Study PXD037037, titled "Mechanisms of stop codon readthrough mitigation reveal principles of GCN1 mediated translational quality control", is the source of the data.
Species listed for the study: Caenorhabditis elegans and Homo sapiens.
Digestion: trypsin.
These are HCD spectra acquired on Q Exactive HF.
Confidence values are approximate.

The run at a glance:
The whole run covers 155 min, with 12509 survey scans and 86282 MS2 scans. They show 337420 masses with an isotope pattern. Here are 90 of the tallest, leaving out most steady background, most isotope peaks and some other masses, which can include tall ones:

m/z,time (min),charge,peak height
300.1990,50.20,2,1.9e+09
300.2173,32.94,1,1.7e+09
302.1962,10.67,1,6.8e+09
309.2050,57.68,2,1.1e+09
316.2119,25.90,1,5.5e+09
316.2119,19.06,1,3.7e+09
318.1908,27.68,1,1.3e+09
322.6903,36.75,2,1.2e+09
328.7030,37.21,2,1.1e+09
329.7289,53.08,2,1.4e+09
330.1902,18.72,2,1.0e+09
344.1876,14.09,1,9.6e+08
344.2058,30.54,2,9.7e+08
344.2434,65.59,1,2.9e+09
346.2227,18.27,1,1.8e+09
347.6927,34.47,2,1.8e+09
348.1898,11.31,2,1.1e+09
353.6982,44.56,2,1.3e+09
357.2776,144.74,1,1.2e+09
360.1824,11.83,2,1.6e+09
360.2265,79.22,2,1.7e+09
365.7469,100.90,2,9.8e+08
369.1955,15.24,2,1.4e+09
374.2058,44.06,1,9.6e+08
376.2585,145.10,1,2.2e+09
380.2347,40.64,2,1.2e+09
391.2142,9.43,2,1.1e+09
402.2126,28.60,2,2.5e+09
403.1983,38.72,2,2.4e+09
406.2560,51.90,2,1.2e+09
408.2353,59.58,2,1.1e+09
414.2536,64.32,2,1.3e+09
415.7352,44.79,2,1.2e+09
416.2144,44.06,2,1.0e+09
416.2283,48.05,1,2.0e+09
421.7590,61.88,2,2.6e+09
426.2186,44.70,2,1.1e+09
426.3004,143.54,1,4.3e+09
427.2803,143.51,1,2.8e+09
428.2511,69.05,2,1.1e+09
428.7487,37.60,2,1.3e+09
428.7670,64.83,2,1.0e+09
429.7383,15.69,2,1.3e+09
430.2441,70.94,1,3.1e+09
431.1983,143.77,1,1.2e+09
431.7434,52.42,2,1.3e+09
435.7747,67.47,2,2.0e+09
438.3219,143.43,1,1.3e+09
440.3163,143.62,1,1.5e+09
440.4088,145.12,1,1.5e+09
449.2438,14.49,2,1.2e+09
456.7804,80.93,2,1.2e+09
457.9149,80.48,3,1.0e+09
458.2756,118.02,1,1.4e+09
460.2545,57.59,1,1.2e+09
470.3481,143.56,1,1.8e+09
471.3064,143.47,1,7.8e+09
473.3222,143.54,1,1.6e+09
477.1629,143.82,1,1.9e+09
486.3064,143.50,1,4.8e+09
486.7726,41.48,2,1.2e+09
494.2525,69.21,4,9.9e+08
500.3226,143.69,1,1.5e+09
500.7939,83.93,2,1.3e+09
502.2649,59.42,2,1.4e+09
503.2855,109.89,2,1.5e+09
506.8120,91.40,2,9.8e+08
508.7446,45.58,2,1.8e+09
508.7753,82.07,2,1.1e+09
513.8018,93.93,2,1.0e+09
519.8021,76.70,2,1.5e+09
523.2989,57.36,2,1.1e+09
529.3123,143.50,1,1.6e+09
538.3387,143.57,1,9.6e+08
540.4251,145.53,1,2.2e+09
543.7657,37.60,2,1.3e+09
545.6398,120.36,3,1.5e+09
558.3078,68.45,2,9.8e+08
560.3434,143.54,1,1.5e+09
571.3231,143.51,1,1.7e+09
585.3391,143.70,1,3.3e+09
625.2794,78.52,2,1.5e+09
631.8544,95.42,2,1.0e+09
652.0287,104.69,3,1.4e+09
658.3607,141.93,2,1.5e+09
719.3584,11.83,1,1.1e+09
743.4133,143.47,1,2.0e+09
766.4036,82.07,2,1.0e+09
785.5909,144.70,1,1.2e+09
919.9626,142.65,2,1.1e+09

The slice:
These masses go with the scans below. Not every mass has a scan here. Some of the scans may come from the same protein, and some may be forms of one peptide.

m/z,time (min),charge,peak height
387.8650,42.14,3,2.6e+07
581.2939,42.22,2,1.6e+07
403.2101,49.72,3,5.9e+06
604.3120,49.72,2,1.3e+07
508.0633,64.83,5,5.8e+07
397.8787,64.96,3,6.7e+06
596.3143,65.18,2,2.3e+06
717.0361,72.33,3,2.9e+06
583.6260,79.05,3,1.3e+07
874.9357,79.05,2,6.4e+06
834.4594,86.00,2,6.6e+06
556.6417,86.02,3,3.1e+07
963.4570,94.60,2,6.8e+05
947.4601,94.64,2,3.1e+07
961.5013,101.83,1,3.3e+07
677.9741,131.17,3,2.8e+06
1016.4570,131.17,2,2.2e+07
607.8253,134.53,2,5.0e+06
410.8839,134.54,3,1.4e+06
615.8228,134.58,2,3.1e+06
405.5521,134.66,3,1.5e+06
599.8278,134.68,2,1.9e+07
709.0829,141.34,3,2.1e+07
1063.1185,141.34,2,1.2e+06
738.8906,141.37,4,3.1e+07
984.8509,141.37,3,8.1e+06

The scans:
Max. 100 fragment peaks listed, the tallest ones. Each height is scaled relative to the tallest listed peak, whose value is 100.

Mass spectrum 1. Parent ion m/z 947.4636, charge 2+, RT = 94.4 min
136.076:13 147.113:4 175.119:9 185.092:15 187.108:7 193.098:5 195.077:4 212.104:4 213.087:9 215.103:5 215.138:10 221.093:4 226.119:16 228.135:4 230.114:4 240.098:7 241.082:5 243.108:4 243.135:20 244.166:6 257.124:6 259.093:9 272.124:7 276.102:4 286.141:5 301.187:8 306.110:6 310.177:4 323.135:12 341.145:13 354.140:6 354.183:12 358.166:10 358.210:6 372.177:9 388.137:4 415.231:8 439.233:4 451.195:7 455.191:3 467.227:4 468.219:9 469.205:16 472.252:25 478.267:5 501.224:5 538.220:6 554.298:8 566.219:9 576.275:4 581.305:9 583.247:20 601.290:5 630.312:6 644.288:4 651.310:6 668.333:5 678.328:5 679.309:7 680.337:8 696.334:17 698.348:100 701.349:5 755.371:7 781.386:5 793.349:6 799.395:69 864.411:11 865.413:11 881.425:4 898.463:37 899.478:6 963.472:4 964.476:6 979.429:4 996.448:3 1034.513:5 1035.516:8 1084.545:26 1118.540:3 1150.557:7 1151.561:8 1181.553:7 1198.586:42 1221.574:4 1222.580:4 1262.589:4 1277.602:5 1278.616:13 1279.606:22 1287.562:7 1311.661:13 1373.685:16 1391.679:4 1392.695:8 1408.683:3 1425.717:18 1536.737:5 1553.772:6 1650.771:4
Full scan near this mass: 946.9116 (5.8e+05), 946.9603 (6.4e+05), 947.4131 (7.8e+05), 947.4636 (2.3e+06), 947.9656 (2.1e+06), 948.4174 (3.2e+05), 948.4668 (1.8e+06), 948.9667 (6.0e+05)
What each peak is:
* 147.113 = y1
* 244.166 = y2
* 301.187 = y3
* 358.210 = y4
* 415.231 = y5
* 472.252 = y6
* 601.290 = y7
* 698.348 = y8
* 799.395 = y9
* 898.463 = y10
* 1084.545 = y11
* 1198.586 = y12
* 1311.661 = y13
* 1425.717 = y14
* 1553.772 = y15
* 213.087 = b2
* 341.145 = b3
* 469.205 = b4
* 583.247 = b5
* 696.334 = b6
* 996.448 = b8
* 680.337 = y8-H2O
* 781.386 = y9-H2O
* 1181.553 = y12-NH3
* 1408.683 = y14-NH3
* 195.077 = b2-H2O
* 323.135 = b3-H2O
* 451.195 = b4-H2O
* 566.219 = b5-NH3
* 678.328 = b6-H2O
* 679.309 = b6-NH3
* 793.349 = b7-NH3
* 979.429 = b8-NH3
* 185.092 = a2
* 668.333 = a6
* 212.104 = int(GGP)
* 226.119 = int(PQ)
* 228.135 = int(NI)
* 243.108 = int(QN)
* 257.124 = int(QQ)
* 455.191 = int(PEGGGG)
* 468.219 = int(PQQN)
* 581.305 = int(PQQNI)
Shortlist: {"DPQQNINWVTPEGGGGPK": "99%"}
Source protein: Electron transfer flavoprotein-ubiquinone oxidoreductase, mitochondrial (let-721, Q11190)
Probable co-eluting peptide: IEEELGADAVYAGHNFR/2 at m/z 945.95, with y1 175.119, b2 243.135, b3 372.177, y5 630.312, y6 701.349, y7 864.411, y9 1034.513, y12 1277.602

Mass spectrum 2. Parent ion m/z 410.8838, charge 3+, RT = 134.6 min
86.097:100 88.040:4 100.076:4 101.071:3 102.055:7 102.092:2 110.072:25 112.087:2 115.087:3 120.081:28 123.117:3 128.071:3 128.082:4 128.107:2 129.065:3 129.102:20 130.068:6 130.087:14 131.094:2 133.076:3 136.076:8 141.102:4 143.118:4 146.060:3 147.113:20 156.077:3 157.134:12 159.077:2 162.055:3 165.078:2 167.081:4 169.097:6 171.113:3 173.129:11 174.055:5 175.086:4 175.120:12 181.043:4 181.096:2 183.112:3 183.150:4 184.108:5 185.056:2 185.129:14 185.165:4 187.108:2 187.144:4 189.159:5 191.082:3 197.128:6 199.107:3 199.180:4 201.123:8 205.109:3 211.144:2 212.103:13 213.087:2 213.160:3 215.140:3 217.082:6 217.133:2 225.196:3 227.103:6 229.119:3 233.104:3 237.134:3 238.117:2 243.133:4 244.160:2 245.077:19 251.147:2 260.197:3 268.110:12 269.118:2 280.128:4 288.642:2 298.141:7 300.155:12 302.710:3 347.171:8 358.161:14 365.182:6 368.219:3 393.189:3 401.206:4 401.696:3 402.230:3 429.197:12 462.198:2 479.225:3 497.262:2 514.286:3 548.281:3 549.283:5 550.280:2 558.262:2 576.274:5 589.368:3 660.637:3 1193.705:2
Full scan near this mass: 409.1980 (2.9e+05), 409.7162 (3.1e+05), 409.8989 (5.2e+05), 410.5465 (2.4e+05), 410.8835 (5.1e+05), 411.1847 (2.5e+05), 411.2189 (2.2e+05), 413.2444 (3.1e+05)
What each peak is:
* 147.113 = y1
* 365.182 = y2
* 479.225 = y3
* 576.274 = y4
* 288.642 = y4++
* 185.129 = b2
* 300.155 = b3
* 429.197 = b4
* 129.102 = y1-H2O
* 130.087 = y1-NH3
* 347.171 = y2-H2O
* 462.198 = y3-NH3
* 280.128 = y4-NH3++
* 157.134 = a2
* 401.206 = a4
* 358.161 = int(LDE)
* 86.097 = imm. L/I
* 88.040 = imm. D
* 102.055 = imm. E
Shortlist: {"ALDELIPNW(+31.99)K": "90%"}
Source protein: Electron transfer flavoprotein-ubiquinone oxidoreductase, mitochondrial (let-721, Q11190)

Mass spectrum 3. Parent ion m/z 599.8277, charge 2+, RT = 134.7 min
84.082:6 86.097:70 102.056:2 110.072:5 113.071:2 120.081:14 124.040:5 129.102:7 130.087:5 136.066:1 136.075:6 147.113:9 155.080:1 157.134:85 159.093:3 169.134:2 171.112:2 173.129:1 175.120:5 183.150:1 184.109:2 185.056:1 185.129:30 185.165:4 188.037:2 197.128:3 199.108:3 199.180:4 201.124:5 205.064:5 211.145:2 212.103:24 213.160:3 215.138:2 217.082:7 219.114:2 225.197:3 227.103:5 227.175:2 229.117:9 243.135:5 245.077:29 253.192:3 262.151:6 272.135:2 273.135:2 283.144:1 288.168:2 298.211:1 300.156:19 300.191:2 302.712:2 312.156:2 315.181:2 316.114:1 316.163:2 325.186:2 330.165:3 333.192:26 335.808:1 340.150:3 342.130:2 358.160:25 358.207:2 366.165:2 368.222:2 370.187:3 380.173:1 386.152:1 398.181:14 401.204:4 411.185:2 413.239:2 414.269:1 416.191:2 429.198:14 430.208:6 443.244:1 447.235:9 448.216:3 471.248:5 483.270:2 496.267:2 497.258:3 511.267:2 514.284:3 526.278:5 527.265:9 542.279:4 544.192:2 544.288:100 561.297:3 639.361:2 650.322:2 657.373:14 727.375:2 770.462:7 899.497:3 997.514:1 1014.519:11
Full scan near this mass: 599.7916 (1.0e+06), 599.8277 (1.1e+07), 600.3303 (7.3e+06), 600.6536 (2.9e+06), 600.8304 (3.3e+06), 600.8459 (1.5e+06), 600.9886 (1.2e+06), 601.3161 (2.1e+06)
Against scan 2, the neutral mass is about 31.99 Da lighter. Shared peaks include that scan's b2, b3, b4 and y1. Moved by the same mass: scan 2's y2 to 333.192, y3 to 447.235, y4 to 544.288.
What each peak is:
* 147.113 = y1
* 333.192 = y2
* 447.235 = y3
* 544.288 = y4
* 657.373 = y5
* 770.462 = y6
* 899.497 = y7
* 1014.519 = y8
* 185.129 = b2
* 300.156 = b3
* 429.198 = b4
* 542.279 = b5
* 129.102 = y1-H2O
* 130.087 = y1-NH3
* 315.181 = y2-H2O
* 316.163 = y2-NH3
* 430.208 = y3-NH3
* 526.278 = y4-H2O
* 527.265 = y4-NH3
* 411.185 = b4-H2O
* 157.134 = a2
* 401.204 = a4
* 514.284 = a5
* 183.150 = int(IP-CO)
* 184.109 = int(PN-CO)
* 199.180 = int(LI-CO)
* 201.124 = int(LD-CO)
* 211.145 = int(IP)
* 212.103 = int(PN)
* 215.138 = int(EL-CO)
* 217.082 = int(DE-CO)
* 227.175 = int(LI)
* 229.117 = int(LD)
* 243.135 = int(EL)
* 245.077 = int(DE)
* 325.186 = int(IPN)
* 340.150 = int(LDE-H2O)
* 358.160 = int(LDE)
* 398.181 = int(PNW)
* 471.248 = int(LDEL)
* 511.267 = int(IPNW)
* 84.082 = imm. K-NH3
* 86.097 = imm. L/I
* 102.056 = imm. E
* 159.093 = imm. W
Shortlist: {"ALDELIPNWK": "99%"}
Source protein: Electron transfer flavoprotein-ubiquinone oxidoreductase, mitochondrial (let-721, Q11190)

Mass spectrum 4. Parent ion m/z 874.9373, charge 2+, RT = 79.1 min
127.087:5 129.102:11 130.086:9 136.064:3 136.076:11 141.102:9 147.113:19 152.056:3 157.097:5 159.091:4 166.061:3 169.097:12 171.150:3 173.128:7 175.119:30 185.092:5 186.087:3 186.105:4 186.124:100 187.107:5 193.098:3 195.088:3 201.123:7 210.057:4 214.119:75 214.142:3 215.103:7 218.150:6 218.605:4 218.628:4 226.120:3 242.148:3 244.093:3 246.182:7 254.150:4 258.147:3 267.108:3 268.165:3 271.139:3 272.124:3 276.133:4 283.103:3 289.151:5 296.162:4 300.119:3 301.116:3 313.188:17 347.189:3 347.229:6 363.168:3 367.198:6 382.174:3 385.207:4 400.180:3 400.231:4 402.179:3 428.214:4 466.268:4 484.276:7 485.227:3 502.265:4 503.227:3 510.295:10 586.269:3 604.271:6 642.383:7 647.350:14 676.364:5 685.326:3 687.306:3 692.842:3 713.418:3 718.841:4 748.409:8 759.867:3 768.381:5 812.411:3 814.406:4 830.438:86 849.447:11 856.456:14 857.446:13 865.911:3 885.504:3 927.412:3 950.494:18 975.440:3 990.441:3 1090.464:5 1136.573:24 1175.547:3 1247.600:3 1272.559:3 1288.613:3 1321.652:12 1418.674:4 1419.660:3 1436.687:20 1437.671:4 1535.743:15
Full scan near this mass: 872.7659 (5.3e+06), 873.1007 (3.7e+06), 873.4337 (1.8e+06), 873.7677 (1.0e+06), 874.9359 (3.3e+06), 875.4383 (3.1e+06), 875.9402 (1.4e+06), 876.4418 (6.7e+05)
What each peak is:
* 147.113 = y1
* 246.182 = y2
* 347.229 = y3
* 510.295 = y4
* 647.350 = y5
* 849.447 = y7
* 950.494 = y8
* 1136.573 = y9
* 1321.652 = y11
* 1436.687 = y12
* 718.841 = y12++
* 1535.743 = y13
* 768.381 = y13++
* 214.119 = b2
* 313.188 = b3
* 428.214 = b4
* 129.102 = y1-H2O
* 130.086 = y1-NH3
* 1247.600 = y10-NH3
* 1418.674 = y12-H2O
* 1419.660 = y12-NH3
* 759.867 = y13-NH3++
* 296.162 = b3-NH3
* 186.124 = a2
* 173.128 = int(TV-CO)
* 186.087 = int(GQ)
* 187.107 = int(VN(+0.98)-CO)
* 201.123 = int(TV)
* 215.103 = int(VN(+0.98))
* 272.124 = int(VN(+0.98)G)
* 301.116 = int(N(+0.98)GQ)
* 400.180 = int(VN(+0.98)GQ)
* 402.179 = int(THY)
* 503.227 = int(TTHY)
* 136.076 = imm. Y
* 159.091 = imm. W
Shortlist: {"NVVN(+0.98)GQWTTTHYTVK": "99%"}
Source protein: Electron transfer flavoprotein-ubiquinone oxidoreductase, mitochondrial (let-721, Q11190)

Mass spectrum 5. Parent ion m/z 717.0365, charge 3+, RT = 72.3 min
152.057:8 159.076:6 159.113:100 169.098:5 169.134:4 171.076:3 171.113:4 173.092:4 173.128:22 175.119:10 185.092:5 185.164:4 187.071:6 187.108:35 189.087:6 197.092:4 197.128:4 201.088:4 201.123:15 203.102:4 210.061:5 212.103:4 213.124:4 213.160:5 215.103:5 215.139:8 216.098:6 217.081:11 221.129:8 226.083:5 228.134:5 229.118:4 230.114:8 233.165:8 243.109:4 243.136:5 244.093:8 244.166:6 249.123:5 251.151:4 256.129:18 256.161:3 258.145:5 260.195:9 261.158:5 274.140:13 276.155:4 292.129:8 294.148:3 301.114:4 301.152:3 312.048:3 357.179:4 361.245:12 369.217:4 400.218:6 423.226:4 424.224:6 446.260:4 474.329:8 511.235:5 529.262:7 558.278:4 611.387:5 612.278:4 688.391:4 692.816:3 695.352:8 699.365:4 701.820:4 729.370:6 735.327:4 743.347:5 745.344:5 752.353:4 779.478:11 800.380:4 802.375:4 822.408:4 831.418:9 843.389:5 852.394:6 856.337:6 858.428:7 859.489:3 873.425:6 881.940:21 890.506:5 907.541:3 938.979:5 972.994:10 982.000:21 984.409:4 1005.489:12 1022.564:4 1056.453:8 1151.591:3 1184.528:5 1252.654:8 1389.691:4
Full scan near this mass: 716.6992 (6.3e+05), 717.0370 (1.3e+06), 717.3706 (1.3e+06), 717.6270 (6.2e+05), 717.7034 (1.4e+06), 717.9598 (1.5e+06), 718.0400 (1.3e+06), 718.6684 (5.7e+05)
What each peak is:
* 260.195 = y2
* 361.245 = y3
* 474.329 = y4
* 611.387 = y5
* 779.478 = y7
* 907.541 = y8
* 1022.564 = y9
* 1252.654 = y11
* 695.352 = y12++
* 831.418 = y15++
* 881.940 = y16++
* 982.000 = y18++
* 187.108 = b2
* 274.140 = b3
* 890.506 = y8-NH3
* 822.408 = y15-H2O++
* 873.425 = y16-NH3++
* 972.994 = y18-H2O++
* 169.098 = b2-H2O
* 256.129 = b3-H2O
* 369.217 = b4-H2O
* 159.113 = a2
* 159.076 = int(TG)
* 173.128 = int(SL-CO)
* 197.128 = int(LT-H2O)
* 201.123 = int(SL)
* 215.139 = int(LT)
* 216.098 = int(TN)
* 244.093 = int(DQ)
* 251.151 = int(HL)
Shortlist: {"SVSLTGTNHTEDQPAHLTLK": "99%"}
Source protein: Electron transfer flavoprotein-ubiquinone oxidoreductase, mitochondrial (let-721, Q11190)

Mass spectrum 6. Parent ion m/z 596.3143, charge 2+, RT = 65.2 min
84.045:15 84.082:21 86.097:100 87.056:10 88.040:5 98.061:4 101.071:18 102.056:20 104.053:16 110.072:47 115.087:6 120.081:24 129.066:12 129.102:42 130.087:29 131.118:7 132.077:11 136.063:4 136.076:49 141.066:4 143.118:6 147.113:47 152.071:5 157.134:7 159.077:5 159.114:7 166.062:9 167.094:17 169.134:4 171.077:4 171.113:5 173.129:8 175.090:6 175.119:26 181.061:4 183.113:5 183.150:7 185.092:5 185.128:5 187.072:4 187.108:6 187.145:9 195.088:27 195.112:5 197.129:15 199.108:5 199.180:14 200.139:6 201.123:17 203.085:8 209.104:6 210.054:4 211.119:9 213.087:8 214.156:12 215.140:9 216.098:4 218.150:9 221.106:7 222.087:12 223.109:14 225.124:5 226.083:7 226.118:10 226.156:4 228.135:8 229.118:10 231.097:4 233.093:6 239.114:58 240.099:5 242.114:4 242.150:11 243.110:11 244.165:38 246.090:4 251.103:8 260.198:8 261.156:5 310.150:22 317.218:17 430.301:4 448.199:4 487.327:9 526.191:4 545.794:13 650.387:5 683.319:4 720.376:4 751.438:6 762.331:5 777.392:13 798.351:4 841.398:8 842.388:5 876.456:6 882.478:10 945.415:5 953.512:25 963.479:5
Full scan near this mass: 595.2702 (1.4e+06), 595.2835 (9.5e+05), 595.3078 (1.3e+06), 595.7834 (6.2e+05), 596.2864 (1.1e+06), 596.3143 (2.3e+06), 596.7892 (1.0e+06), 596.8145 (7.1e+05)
What each peak is:
* 147.113 = y1
* 260.198 = y2
* 317.218 = y3
* 430.301 = y4
* 487.327 = y5
* 244.165 = y5++
* 650.387 = y6
* 751.438 = y7
* 882.478 = y8
* 953.512 = y9
* 545.794 = y10++
* 239.114 = b2
* 310.150 = b3
* 762.331 = b7
* 129.102 = y1-H2O
* 130.087 = y1-NH3
* 221.106 = b2-H2O
* 211.119 = a2
* 143.118 = int(GI-CO)
* 171.113 = int(GI)
* 175.090 = int(AM-CO)
* 203.085 = int(AM)
* 209.104 = int(HA)
* 228.135 = int(GIG)
* 84.082 = imm. K-NH3
* 86.097 = imm. L/I
* 104.053 = imm. M
* 110.072 = imm. H
* 136.076 = imm. Y
Shortlist: {"THAMTYGIGLK": "99%"}
Source protein: Electron transfer flavoprotein-ubiquinone oxidoreductase, mitochondrial (let-721, Q11190)

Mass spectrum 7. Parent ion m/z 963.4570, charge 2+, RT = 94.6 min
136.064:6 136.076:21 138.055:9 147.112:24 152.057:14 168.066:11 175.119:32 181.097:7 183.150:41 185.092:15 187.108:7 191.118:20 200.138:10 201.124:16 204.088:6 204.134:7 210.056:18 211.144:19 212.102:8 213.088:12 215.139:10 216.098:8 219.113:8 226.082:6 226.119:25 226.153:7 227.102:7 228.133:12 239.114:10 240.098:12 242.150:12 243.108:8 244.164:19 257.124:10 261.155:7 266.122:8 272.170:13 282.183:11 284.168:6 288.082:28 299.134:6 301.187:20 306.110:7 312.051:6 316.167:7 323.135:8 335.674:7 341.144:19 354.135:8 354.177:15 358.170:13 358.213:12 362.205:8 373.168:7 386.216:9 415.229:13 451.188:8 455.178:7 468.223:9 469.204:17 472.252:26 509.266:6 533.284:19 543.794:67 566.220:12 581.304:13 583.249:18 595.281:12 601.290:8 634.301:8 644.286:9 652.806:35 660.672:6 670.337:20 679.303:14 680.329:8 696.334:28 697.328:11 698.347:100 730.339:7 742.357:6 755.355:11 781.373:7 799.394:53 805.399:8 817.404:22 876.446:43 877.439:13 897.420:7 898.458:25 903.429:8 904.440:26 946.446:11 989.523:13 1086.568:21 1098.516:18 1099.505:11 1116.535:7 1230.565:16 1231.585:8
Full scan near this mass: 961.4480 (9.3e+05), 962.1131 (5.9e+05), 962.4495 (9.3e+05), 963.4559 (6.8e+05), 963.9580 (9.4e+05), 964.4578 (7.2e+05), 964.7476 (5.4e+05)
Relative to scan 1, the neutral mass is about 31.99 Da heavier. Shared peaks include scan 1's y3, y4, y5, y6, y7, y8, y9 and y10. Moved by the same mass: that scan's y11 to 1116.535, y12 to 1230.565.
What each peak is:
* 147.112 = y1
* 244.164 = y2
* 301.187 = y3
* 358.213 = y4
* 415.229 = y5
* 472.252 = y6
* 601.290 = y7
* 698.347 = y8
* 799.394 = y9
* 898.458 = y10
* 1116.535 = y11
* 1230.565 = y12
* 213.088 = b2
* 341.144 = b3
* 469.204 = b4
* 583.249 = b5
* 696.334 = b6
* 226.153 = y2-H2O
* 680.329 = y8-H2O
* 781.373 = y9-H2O
* 1098.516 = y11-H2O
* 1099.505 = y11-NH3
* 897.420 = y17-NH3++
* 323.135 = b3-H2O
* 451.188 = b4-H2O
* 566.220 = b5-NH3
* 679.303 = b6-NH3
* 185.092 = a2
* 212.102 = int(GGP)
* 354.177 = int(PQQ)
* 468.223 = int(PQQN)
* 581.304 = int(PQQNI)
Shortlist: {"DPQQNINW(+31.99)VTPEGGGGPK": "90%"}
Source protein: Electron transfer flavoprotein-ubiquinone oxidoreductase, mitochondrial (let-721, Q11190)

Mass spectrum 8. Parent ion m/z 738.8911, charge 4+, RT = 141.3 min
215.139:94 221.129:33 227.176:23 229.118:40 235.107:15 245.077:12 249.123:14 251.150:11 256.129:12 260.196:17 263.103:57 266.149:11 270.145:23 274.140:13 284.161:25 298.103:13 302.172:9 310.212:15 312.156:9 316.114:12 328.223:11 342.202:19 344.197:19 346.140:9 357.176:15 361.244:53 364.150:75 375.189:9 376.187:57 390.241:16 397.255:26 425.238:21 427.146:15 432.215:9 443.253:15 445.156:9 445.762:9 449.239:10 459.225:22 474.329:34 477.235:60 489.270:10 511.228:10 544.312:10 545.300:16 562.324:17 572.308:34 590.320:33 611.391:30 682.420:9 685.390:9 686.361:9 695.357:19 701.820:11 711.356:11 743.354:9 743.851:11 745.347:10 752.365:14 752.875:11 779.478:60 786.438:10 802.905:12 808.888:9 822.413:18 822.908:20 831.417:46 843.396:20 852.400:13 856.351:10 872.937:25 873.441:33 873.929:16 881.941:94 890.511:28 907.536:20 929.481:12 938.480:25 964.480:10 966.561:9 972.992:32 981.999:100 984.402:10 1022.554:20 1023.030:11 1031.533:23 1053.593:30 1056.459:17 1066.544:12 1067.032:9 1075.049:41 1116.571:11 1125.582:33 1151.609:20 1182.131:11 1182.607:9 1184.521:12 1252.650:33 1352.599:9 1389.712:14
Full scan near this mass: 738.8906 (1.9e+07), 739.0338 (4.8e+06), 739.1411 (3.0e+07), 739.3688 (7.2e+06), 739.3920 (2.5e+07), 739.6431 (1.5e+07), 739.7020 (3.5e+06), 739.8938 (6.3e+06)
Against scan 5, this peptide measures about 803.45 Da heavier. The peaks in common include scan 5's y7, y8, y9, y11, y12++, y15++, y16++ and y18++.
What each peak is:
* 260.196 = y2
* 361.244 = y3
* 474.329 = y4
* 611.391 = y5
* 682.420 = y6
* 779.478 = y7
* 390.241 = y7++
* 907.536 = y8
* 1022.554 = y9
* 1151.609 = y10
* 1252.650 = y11
* 1389.712 = y12
* 695.357 = y12++
* 802.905 = y14++
* 831.417 = y15++
* 881.941 = y16++
* 938.480 = y17++
* 981.999 = y18++
* 1031.533 = y19++
* 1075.049 = y20++
* 1125.582 = y21++
* 215.139 = b2
* 477.235 = b4
* 590.320 = b5
* 890.511 = y8-NH3
* 445.762 = y8-NH3++
* 686.361 = y12-H2O++
* 822.413 = y15-H2O++
* 822.908 = y15-NH3++
* 872.937 = y16-H2O++
* 929.481 = y17-H2O++
* 972.992 = y18-H2O++
* 1066.544 = y20-NH3++
* 1116.571 = y21-H2O++
* 344.197 = b3-H2O
* 459.225 = b4-H2O
* 572.308 = b5-H2O
* 685.390 = b6-H2O
* 786.438 = b7-H2O
* 449.239 = a4
* 562.324 = a5
* 221.129 = int(TF-CO)
* 227.176 = int(LL)
* 229.118 = int(DL)
* 235.107 = int(FD-CO)
* 249.123 = int(TF)
* 251.150 = int(HL)
* 256.129 = int(SVS-H2O)
* 263.103 = int(FD)
* 274.140 = int(SVS)
* 284.161 = int(LTS-H2O)
* 302.172 = int(LTS)
* 310.212 = int(LLT-H2O)
* 328.223 = int(LLT)
* 342.202 = int(DLL)
* 346.140 = int(TFD-H2O)
* 364.150 = int(TFD)
* 375.189 = int(TSVS)
* 376.187 = int(FDL)
* 443.253 = int(DLLT)
* 489.270 = int(FDLL)
* 873.441 = y16-H2O++ isotope
Shortlist: {"LTFDLLTSVSLTGTNHTEDQPAHLTLK": "99%"}
Source protein: Electron transfer flavoprotein-ubiquinone oxidoreductase, mitochondrial (let-721, Q11190)
Probable co-eluting peptide: EDAEISMGTDISDIDLIHIK/3 at m/z 739.03, with b2 245.077, b3 316.114, y3 397.255, b4 445.156, y8 966.561, y9 1053.593

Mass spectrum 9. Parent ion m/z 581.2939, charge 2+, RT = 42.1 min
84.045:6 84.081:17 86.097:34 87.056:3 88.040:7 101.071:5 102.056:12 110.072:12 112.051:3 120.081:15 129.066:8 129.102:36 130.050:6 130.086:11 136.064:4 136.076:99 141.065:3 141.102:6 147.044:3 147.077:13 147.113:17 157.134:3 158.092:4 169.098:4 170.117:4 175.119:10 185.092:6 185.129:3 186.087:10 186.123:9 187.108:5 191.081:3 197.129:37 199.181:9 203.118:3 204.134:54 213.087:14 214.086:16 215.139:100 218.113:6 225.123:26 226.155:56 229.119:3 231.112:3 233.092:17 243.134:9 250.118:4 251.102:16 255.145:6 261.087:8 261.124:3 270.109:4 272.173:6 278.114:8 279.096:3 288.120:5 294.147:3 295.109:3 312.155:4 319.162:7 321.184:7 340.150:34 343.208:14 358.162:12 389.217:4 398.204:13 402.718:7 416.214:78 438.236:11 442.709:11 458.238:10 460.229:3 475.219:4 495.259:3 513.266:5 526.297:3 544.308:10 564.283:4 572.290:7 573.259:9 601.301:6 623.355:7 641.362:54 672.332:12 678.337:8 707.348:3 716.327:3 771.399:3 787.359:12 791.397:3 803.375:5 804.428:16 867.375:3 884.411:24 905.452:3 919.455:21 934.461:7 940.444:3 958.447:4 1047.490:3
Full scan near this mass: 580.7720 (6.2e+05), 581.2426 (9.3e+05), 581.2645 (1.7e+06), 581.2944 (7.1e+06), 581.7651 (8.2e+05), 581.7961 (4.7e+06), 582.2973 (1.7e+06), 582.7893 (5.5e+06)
What each peak is:
* 147.113 = y1
* 204.134 = y2
* 319.162 = y3
* 416.214 = y4
* 544.308 = y5
* 641.362 = y6
* 321.184 = y6++
* 804.428 = y7
* 402.718 = y7++
* 919.455 = y8
* 460.229 = y8++
* 243.134 = b2
* 358.162 = b3
* 958.447 = b8
* 129.102 = y1-H2O
* 130.086 = y1-NH3
* 186.123 = y2-H2O
* 187.108 = y2-NH3
* 398.204 = y4-H2O
* 526.297 = y5-H2O
* 623.355 = y6-H2O
* 225.123 = b2-H2O
* 340.150 = b3-H2O
* 940.444 = b8-H2O
* 102.056 = a1
* 215.139 = a2
* 572.290 = precursor-H2O++
* 185.092 = int(PD-CO)
* 213.087 = int(PD)
* 226.155 = int(PK)
* 229.119 = int(ID)
* 251.102 = int(DY-CO)
* 261.124 = int(YP)
* 270.109 = int(PDG)
* 279.096 = int(DY)
* 389.217 = int(YPK)
* 438.236 = int(PKPD)
* 495.259 = int(PKPDG)
* 84.045 = imm. E-H2O
* 84.081 = imm. K-NH3
* 86.097 = imm. L/I
* 88.040 = imm. D
* 136.076 = imm. Y
Shortlist: {"EIDYPKPDGK": "99%"}
Source protein: Electron transfer flavoprotein-ubiquinone oxidoreductase, mitochondrial (let-721, Q11190)

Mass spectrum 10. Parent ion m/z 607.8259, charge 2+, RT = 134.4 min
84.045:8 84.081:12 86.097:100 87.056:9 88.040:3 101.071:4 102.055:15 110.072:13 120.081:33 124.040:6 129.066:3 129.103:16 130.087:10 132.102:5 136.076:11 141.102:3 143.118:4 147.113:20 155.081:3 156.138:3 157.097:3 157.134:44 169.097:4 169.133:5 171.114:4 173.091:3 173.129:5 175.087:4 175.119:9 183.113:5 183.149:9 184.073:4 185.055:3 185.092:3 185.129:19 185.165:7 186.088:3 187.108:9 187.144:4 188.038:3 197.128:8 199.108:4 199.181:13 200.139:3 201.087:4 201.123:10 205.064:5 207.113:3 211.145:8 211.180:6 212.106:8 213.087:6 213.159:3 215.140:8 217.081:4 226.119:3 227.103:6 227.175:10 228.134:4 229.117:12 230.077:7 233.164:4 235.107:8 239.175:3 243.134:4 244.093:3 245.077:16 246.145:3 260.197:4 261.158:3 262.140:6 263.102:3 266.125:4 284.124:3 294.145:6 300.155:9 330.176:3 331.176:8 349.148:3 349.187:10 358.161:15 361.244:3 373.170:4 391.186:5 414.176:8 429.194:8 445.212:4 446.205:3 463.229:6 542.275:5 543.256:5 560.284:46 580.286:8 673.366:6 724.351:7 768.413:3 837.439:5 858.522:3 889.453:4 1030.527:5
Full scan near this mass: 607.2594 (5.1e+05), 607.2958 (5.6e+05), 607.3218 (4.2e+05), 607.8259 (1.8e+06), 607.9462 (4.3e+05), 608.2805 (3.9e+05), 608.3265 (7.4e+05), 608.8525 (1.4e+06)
Compared with scan 3, the neutral mass is about 16.00 Da heavier. Recurring here: scan 3's b2, b3, b4, b5 and y1. Shifted by that mass: scan 3's y2 to 349.187, y3 to 463.229, y4 to 560.284, y5 to 673.366, y8 to 1030.527.
What each peak is:
* 147.113 = y1
* 349.187 = y2
* 463.229 = y3
* 560.284 = y4
* 673.366 = y5
* 1030.527 = y8
* 185.129 = b2
* 300.155 = b3
* 429.194 = b4
* 542.275 = b5
* 129.103 = y1-H2O
* 130.087 = y1-NH3
* 331.176 = y2-H2O
* 446.205 = y3-NH3
* 543.256 = y4-NH3
* 157.134 = a2
* 358.161 = int(LDE)
* 414.176 = int(PNW(+15.99))
* 84.045 = imm. E-H2O
* 84.081 = imm. K-NH3
* 86.097 = imm. L/I
* 87.056 = imm. N
* 88.040 = imm. D
* 102.055 = imm. E
Shortlist: {"ALDELIPNW(+15.99)K": "75%"}
Source protein: Electron transfer flavoprotein-ubiquinone oxidoreductase, mitochondrial (let-721, Q11190), if the peptide is right

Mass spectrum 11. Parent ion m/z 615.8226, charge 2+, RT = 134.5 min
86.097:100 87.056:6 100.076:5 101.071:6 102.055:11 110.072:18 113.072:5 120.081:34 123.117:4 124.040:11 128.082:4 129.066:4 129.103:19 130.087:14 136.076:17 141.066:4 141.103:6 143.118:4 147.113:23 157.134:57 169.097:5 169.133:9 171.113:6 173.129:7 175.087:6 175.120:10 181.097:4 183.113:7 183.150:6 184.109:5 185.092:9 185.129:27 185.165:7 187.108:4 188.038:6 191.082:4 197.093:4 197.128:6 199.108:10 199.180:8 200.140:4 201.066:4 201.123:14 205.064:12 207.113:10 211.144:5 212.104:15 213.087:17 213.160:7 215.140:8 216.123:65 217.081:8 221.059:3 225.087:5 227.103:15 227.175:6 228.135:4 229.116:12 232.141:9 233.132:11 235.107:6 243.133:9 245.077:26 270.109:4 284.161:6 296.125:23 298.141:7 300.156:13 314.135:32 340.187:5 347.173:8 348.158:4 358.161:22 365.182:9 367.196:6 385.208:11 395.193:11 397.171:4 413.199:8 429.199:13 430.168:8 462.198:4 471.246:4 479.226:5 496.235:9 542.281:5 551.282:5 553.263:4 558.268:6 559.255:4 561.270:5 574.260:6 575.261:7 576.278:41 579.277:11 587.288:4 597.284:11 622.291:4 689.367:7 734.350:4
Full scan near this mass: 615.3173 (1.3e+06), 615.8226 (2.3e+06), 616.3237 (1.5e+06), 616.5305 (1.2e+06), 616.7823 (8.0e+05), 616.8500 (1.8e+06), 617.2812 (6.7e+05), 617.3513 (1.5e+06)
Same neutral mass as scan 2, in a different charge state and at about the same time. Recurring here: scan 2's b2, b3, b4, y1, y2, y3 and y4.
What each peak is:
* 147.113 = y1
* 365.182 = y2
* 479.226 = y3
* 576.278 = y4
* 689.367 = y5
* 185.129 = b2
* 300.156 = b3
* 429.199 = b4
* 542.281 = b5
* 129.103 = y1-H2O
* 130.087 = y1-NH3
* 347.173 = y2-H2O
* 348.158 = y2-NH3
* 462.198 = y3-NH3
* 558.268 = y4-H2O
* 559.255 = y4-NH3
* 157.134 = a2
* 358.161 = int(LDE)
* 471.246 = int(LDEL)
* 86.097 = imm. L/I
* 87.056 = imm. N
* 102.055 = imm. E
Shortlist: {"ALDELIPNW(+31.99)K": "90%"}
Source protein: Electron transfer flavoprotein-ubiquinone oxidoreductase, mitochondrial (let-721, Q11190)

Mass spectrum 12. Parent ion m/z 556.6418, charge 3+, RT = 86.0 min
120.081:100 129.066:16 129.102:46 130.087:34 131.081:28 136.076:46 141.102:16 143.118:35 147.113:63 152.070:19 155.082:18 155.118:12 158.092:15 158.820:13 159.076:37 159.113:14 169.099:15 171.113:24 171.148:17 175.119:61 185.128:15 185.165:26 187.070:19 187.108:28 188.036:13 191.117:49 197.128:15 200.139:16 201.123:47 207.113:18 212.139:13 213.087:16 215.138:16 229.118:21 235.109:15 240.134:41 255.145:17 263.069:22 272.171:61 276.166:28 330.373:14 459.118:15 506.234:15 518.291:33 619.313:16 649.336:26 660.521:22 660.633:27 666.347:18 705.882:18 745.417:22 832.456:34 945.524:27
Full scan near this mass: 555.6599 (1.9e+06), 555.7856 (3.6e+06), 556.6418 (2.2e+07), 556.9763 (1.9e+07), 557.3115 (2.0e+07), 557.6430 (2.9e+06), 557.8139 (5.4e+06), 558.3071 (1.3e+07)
What each peak is:
* 175.119 = y1
* 276.166 = y2
* 518.291 = y4
* 745.417 = y7
* 832.456 = y8
* 945.524 = y9
* 649.336 = y13++
* 705.882 = y14++
* 159.076 = b2
* 158.092 = y1-NH3
* 240.134 = b3-H2O
* 131.081 = a2
Shortlist: {"ASVIGGHTLSGAVIETR": "99%"}
Source protein: Electron transfer flavoprotein-ubiquinone oxidoreductase, mitochondrial (let-721, Q11190)

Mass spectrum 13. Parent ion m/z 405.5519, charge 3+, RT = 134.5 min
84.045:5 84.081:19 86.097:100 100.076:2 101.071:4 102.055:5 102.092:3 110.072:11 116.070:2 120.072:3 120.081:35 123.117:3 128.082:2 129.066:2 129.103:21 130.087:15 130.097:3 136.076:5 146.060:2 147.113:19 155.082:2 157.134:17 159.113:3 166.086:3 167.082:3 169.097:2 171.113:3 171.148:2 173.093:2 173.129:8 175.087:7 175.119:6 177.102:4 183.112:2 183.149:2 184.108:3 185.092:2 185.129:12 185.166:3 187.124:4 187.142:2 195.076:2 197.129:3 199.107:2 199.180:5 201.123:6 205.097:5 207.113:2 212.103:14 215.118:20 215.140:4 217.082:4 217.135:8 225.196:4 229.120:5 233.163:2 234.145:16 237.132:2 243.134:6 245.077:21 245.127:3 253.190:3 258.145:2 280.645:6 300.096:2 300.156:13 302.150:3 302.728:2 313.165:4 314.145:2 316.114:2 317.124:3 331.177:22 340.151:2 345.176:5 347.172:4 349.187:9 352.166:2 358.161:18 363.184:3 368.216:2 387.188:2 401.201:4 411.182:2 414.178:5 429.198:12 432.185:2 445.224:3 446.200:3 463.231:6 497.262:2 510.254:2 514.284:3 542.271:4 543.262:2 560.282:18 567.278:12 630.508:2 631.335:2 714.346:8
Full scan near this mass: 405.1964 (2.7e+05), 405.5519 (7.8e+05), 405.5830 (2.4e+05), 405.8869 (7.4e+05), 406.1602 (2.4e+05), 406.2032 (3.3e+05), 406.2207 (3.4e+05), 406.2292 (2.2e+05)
Relative to scan 3, this peptide measures about 15.99 Da heavier. The peaks in common include scan 3's b2, b3, b4 and y1. Moved by the same mass: scan 3's y2 to 349.187, y3 to 463.231, y4 to 560.282.
What each peak is:
* 147.113 = y1
* 349.187 = y2
* 463.231 = y3
* 560.282 = y4
* 280.645 = y4++
* 185.129 = b2
* 300.156 = b3
* 429.198 = b4
* 129.103 = y1-H2O
* 130.087 = y1-NH3
* 331.177 = y2-H2O
* 446.200 = y3-NH3
* 542.271 = y4-H2O
* 543.262 = y4-NH3
* 157.134 = a2
* 401.201 = a4
* 340.151 = int(LDE-H2O)
* 358.161 = int(LDE)
* 414.178 = int(PNW(+15.99))
* 84.045 = imm. E-H2O
* 84.081 = imm. K-NH3
* 86.097 = imm. L/I
* 102.055 = imm. E
Shortlist: {"ALDELIPNW(+15.99)K": "90%"}
Source protein: Electron transfer flavoprotein-ubiquinone oxidoreductase, mitochondrial (let-721, Q11190)

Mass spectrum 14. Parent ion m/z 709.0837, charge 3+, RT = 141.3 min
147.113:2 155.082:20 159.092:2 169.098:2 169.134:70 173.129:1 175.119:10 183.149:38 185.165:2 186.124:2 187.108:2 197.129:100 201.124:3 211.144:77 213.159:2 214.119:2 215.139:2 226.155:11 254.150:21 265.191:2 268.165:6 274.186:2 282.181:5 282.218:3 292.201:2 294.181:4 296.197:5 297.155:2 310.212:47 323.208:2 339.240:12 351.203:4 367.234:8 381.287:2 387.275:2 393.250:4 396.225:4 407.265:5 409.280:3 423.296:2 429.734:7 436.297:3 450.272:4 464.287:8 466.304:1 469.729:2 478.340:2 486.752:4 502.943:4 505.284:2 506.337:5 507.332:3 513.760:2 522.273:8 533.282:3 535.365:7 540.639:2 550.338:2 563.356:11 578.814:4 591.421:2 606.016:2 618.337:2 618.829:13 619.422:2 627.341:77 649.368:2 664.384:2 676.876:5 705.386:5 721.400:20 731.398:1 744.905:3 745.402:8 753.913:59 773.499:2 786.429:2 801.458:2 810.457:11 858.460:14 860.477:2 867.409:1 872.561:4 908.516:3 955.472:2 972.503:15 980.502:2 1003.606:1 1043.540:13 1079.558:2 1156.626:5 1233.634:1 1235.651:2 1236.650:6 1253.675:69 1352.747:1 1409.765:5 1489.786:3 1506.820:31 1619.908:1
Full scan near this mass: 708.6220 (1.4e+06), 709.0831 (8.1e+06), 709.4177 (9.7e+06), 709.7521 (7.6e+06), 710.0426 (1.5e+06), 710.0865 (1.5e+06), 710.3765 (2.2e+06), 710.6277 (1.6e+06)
What each peak is:
* 175.119 = y1
* 274.186 = y2
* 387.275 = y3
* 550.338 = y4
* 664.384 = y5
* 721.400 = y6
* 858.460 = y7
* 429.734 = y7++
* 972.503 = y8
* 486.752 = y8++
* 1043.540 = y9
* 522.273 = y9++
* 1156.626 = y10
* 578.814 = y10++
* 1253.675 = y11
* 627.341 = y11++
* 1352.747 = y12
* 676.876 = y12++
* 1409.765 = y13
* 705.386 = y13++
* 1506.820 = y14
* 753.913 = y14++
* 1619.908 = y15
* 810.457 = y15++
* 908.516 = y17++
* 606.016 = y17+++
* 211.144 = b2
* 310.212 = b3
* 407.265 = b4
* 506.337 = b5
* 619.422 = b6
* 773.499 = b8
* 872.561 = b9
* 955.472 = y8-NH3
* 513.760 = y9-NH3++
* 1236.650 = y11-NH3
* 618.829 = y11-NH3++
* 1489.786 = y14-NH3
* 745.402 = y14-NH3++
* 292.201 = b3-H2O
* 183.149 = a2
* 282.218 = a3
* 478.340 = a5
* 591.421 = a6
* 155.082 = int(PG)
* 169.134 = int(PV-CO)
* 185.165 = int(VL-CO)
* 197.129 = int(PV)
* 213.159 = int(VL)
* 254.150 = int(PGV)
* 268.165 = int(LPG)
* 282.181 = int(PLA)
* 294.181 = int(PVP)
* 296.197 = int(VPV)
* 351.203 = int(PGVP)
* 367.234 = int(VLPG)
* 393.250 = int(PVPV)
* 396.225 = int(PLAN)
* 409.280 = int(VPVL)
* 464.287 = int(PVLPG)
* 533.282 = int(PLANH)
* 563.356 = int(PVLPGV)
Shortlist: {"IPVPVLPGVPLANHGNYIVR": "99%"}
Source protein: Electron transfer flavoprotein-ubiquinone oxidoreductase, mitochondrial (let-721, Q11190)

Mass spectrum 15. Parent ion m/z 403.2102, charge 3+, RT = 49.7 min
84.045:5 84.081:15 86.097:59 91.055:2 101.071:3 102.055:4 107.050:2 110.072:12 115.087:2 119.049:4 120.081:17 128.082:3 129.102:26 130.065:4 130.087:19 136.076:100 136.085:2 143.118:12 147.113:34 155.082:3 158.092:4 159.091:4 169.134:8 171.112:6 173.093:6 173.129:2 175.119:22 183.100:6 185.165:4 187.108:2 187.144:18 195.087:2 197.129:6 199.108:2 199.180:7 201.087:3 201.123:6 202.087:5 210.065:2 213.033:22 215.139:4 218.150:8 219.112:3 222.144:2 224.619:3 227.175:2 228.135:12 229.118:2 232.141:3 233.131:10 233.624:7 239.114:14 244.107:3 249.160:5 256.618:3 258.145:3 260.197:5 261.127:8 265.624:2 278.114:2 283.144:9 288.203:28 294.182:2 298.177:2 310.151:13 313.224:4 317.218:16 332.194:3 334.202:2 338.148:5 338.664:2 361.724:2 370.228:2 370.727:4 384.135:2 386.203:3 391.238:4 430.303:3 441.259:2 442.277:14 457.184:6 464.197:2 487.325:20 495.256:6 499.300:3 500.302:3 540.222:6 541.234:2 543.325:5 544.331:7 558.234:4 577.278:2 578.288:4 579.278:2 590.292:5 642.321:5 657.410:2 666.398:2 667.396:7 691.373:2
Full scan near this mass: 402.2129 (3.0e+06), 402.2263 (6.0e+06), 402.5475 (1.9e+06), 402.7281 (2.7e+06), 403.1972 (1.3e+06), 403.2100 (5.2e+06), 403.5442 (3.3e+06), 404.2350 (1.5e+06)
Relative to scan 6, the neutral mass is about 15.99 Da heavier. Shared peaks include scan 6's b2, b3, y1, y2, y3, y4 and y5.
What each peak is:
* 147.113 = y1
* 260.197 = y2
* 317.218 = y3
* 430.303 = y4
* 487.325 = y5
* 239.114 = b2
* 310.151 = b3
* 457.184 = b4
* 558.234 = b5
* 129.102 = y1-H2O
* 130.087 = y1-NH3
* 540.222 = b5-H2O
* 228.135 = int(GIG)
* 84.081 = imm. K-NH3
* 86.097 = imm. L/I
* 110.072 = imm. H
* 136.076 = imm. Y
Shortlist: {"THAM(+15.99)TYGIGLK": "99%"}
Source protein: Electron transfer flavoprotein-ubiquinone oxidoreductase, mitochondrial (let-721, Q11190)

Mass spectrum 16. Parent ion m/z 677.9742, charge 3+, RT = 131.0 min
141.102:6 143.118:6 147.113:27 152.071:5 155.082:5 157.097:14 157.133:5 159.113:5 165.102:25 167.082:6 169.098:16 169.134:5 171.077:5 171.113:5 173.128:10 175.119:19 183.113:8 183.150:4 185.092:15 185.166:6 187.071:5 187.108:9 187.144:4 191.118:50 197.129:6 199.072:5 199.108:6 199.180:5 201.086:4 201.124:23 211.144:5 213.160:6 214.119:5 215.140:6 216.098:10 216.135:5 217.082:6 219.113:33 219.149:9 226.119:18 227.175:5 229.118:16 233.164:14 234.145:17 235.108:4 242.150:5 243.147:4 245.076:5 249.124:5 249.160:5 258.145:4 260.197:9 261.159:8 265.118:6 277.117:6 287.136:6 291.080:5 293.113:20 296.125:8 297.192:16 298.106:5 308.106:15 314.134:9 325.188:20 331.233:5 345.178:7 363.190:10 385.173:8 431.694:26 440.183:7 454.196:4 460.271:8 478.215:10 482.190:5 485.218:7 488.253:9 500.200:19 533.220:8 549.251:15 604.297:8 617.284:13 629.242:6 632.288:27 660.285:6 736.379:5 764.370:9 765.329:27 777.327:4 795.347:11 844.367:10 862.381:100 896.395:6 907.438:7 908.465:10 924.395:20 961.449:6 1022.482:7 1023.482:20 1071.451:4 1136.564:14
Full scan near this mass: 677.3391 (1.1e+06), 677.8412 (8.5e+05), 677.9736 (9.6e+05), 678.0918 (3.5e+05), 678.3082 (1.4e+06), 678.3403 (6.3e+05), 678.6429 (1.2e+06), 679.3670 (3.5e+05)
What each peak is:
* 147.113 = y1
* 234.145 = y2
* 363.190 = y3
* 478.215 = y4
* 549.251 = y5
* 765.329 = y7
* 862.381 = y8
* 431.694 = y8++
* 961.449 = y9
* 308.106 = b2
* 533.220 = b5
* 632.288 = b6
* 795.347 = b7
* 924.395 = b8
* 1071.451 = b9
* 216.135 = y2-H2O
* 345.178 = y3-H2O
* 660.285 = y6-H2O
* 844.367 = y8-H2O
* 896.395 = a8
* 226.119 = int(PAG)
* 296.125 = int(PSE-H2O)
* 314.134 = int(PSE)
* 325.188 = int(PAGV)
* 385.173 = int(PSEA)
* 440.183 = int(YEF)
* 488.253 = int(PAGVY)
* 500.200 = int(PSEAD)
* 629.242 = int(PSEADE)
Shortlist: {"FC(+57.02)PAGVYEFVPSEADESK": "99%"}
Source protein: Electron transfer flavoprotein-ubiquinone oxidoreductase, mitochondrial (let-721, Q11190)

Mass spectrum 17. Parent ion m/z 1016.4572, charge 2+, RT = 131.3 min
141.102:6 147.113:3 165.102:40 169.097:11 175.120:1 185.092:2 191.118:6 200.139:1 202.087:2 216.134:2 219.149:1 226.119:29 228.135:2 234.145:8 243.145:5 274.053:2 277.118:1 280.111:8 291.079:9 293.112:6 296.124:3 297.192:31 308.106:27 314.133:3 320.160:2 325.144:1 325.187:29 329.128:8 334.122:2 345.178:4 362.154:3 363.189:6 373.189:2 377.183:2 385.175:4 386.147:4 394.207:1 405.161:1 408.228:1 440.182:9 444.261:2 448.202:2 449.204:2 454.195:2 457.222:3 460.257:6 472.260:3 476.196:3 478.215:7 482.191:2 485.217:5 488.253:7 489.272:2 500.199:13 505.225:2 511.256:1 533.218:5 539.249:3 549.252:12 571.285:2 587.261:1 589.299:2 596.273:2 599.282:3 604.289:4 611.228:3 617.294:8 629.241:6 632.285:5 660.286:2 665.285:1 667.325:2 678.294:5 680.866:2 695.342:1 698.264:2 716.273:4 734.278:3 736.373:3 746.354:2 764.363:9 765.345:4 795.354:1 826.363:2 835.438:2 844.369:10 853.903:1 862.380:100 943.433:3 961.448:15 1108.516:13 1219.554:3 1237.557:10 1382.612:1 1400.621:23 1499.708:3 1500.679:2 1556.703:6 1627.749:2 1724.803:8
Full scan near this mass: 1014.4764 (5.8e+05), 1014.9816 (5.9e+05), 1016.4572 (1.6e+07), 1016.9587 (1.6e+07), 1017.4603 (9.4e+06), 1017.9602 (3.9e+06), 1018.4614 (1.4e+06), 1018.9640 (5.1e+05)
Same neutral mass as scan 16, in a different charge state and at about the same time. Shared peaks include scan 16's b7, y1, y2, y3, y4, y5, y8 and y9.
What each peak is:
* 147.113 = y1
* 234.145 = y2
* 363.189 = y3
* 478.215 = y4
* 549.252 = y5
* 678.294 = y6
* 862.380 = y8
* 961.448 = y9
* 1108.516 = y10
* 1237.557 = y11
* 1400.621 = y12
* 1556.703 = y14
* 1627.749 = y15
* 1724.803 = y16
* 308.106 = b2
* 405.161 = b3
* 476.196 = b4
* 533.218 = b5
* 632.285 = b6
* 795.354 = b7
* 216.134 = y2-H2O
* 345.178 = y3-H2O
* 660.286 = y6-H2O
* 844.369 = y8-H2O
* 943.433 = y9-H2O
* 1219.554 = y11-H2O
* 1382.612 = y12-H2O
* 853.903 = y16-H2O++
* 280.111 = a2
* 448.202 = a4
* 505.225 = a5
* 604.289 = a6
* 141.102 = int(PA-CO)
* 169.097 = int(PA)
* 185.092 = int(PS)
* 226.119 = int(PAG)
* 228.135 = int(AGV)
* 277.118 = int(EF)
* 293.112 = int(YE)
* 296.124 = int(PSE-H2O)
* 314.133 = int(PSE)
* 320.160 = int(GVY)
* 325.187 = int(PAGV)
* 329.128 = int(C(+57.02)PA)
* 385.175 = int(PSEA)
* 386.147 = int(C(+57.02)PAG)
* 440.182 = int(YEF)
* 449.204 = int(GVYE)
* 488.253 = int(PAGVY)
* 500.199 = int(PSEAD)
* 539.249 = int(VYEF)
* 617.294 = int(PAGVYE)
* 629.241 = int(PSEADE)
Shortlist: {"FC(+57.02)PAGVYEFVPSEADESK": "99%"}
Source protein: Electron transfer flavoprotein-ubiquinone oxidoreductase, mitochondrial (let-721, Q11190)

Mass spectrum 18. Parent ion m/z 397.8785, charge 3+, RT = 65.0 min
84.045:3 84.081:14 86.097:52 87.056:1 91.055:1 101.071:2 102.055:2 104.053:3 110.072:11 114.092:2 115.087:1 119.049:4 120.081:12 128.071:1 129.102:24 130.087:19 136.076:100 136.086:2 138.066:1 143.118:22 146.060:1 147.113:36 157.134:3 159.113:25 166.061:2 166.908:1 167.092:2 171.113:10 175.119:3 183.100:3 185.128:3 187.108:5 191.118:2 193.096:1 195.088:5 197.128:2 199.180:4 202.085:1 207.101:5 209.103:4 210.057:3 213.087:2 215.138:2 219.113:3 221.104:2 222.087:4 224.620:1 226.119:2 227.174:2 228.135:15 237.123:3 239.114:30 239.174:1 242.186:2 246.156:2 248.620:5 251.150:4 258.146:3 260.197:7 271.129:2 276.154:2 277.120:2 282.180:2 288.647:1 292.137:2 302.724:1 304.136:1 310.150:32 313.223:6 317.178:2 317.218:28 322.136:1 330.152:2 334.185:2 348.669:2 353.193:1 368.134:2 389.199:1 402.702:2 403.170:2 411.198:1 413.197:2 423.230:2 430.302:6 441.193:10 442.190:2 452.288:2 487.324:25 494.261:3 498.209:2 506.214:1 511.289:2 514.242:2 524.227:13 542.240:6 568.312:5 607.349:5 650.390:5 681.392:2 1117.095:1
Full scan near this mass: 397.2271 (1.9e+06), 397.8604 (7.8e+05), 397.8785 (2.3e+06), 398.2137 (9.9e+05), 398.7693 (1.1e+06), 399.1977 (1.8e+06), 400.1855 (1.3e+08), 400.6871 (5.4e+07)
The same neutral mass as scan 6, at another charge and at about the same time. The peaks in common include that scan's b2, b3, y1, y2, y3, y4, y5 and y6.
What each peak is:
* 147.113 = y1
* 260.197 = y2
* 317.218 = y3
* 159.113 = y3++
* 430.302 = y4
* 487.324 = y5
* 650.390 = y6
* 239.114 = b2
* 310.150 = b3
* 441.193 = b4
* 542.240 = b5
* 129.102 = y1-H2O
* 130.087 = y1-NH3
* 242.186 = y2-H2O
* 221.104 = b2-H2O
* 292.137 = b3-H2O
* 524.227 = b5-H2O
* 413.197 = a4
* 514.242 = a5
* 143.118 = int(GI-CO)
* 171.113 = int(GI)
* 209.103 = int(HA)
* 228.135 = int(GIG)
* 84.081 = imm. K-NH3
* 86.097 = imm. L/I
* 104.053 = imm. M
* 110.072 = imm. H
* 136.076 = imm. Y
Shortlist: {"THAMTYGIGLK": "99%"}
Source protein: Electron transfer flavoprotein-ubiquinone oxidoreductase, mitochondrial (let-721, Q11190)

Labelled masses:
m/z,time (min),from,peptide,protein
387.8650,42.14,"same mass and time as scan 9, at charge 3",EIDYPKPDGK,let-721
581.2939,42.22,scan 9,EIDYPKPDGK,let-721
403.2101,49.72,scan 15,THAM(+15.99)TYGIGLK,let-721
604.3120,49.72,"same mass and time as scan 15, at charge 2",THAM(+15.99)TYGIGLK,let-721
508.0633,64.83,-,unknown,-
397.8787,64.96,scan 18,THAMTYGIGLK,let-721
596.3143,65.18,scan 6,THAMTYGIGLK,let-721
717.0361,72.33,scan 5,SVSLTGTNHTEDQPAHLTLK,let-721
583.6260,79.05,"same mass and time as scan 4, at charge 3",NVVN(+0.98)GQWTTTHYTVK,let-721
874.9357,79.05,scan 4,NVVN(+0.98)GQWTTTHYTVK,let-721
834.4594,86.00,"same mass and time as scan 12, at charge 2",ASVIGGHTLSGAVIETR,let-721
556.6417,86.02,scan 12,ASVIGGHTLSGAVIETR,let-721
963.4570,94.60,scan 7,DPQQNINW(+31.99)VTPEGGGGPK,let-721
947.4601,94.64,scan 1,DPQQNINWVTPEGGGGPK,let-721
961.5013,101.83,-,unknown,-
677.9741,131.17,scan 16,FC(+57.02)PAGVYEFVPSEADESK,let-721
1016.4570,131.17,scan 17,FC(+57.02)PAGVYEFVPSEADESK,let-721
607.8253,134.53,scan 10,ALDELIPNW(+15.99)K (uncertain),"let-721, if the peptide is right"
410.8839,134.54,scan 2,ALDELIPNW(+31.99)K,let-721
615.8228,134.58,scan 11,ALDELIPNW(+31.99)K,let-721
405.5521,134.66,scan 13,ALDELIPNW(+15.99)K,let-721
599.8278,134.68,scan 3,ALDELIPNWK,let-721
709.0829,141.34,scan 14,IPVPVLPGVPLANHGNYIVR,let-721
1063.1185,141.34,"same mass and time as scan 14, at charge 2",IPVPVLPGVPLANHGNYIVR,let-721
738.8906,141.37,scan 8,LTFDLLTSVSLTGTNHTEDQPAHLTLK,let-721
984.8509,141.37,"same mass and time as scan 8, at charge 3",LTFDLLTSVSLTGTNHTEDQPAHLTLK,let-721

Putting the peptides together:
- Scans 1, 2, 3, 4, 5, 6, 7, 8, 9, 11, 12, 13, 14, 15, 16, 17 and 18: 10 peptides of Electron transfer flavoprotein-ubiquinone oxidoreductase, mitochondrial (let-721, Q11190). These scans cover residues 17-31, 88-114, 138-157, 246-256, 483-519, 539-556 and 576-593 of its 597 residues. Scan 10 may belong here too.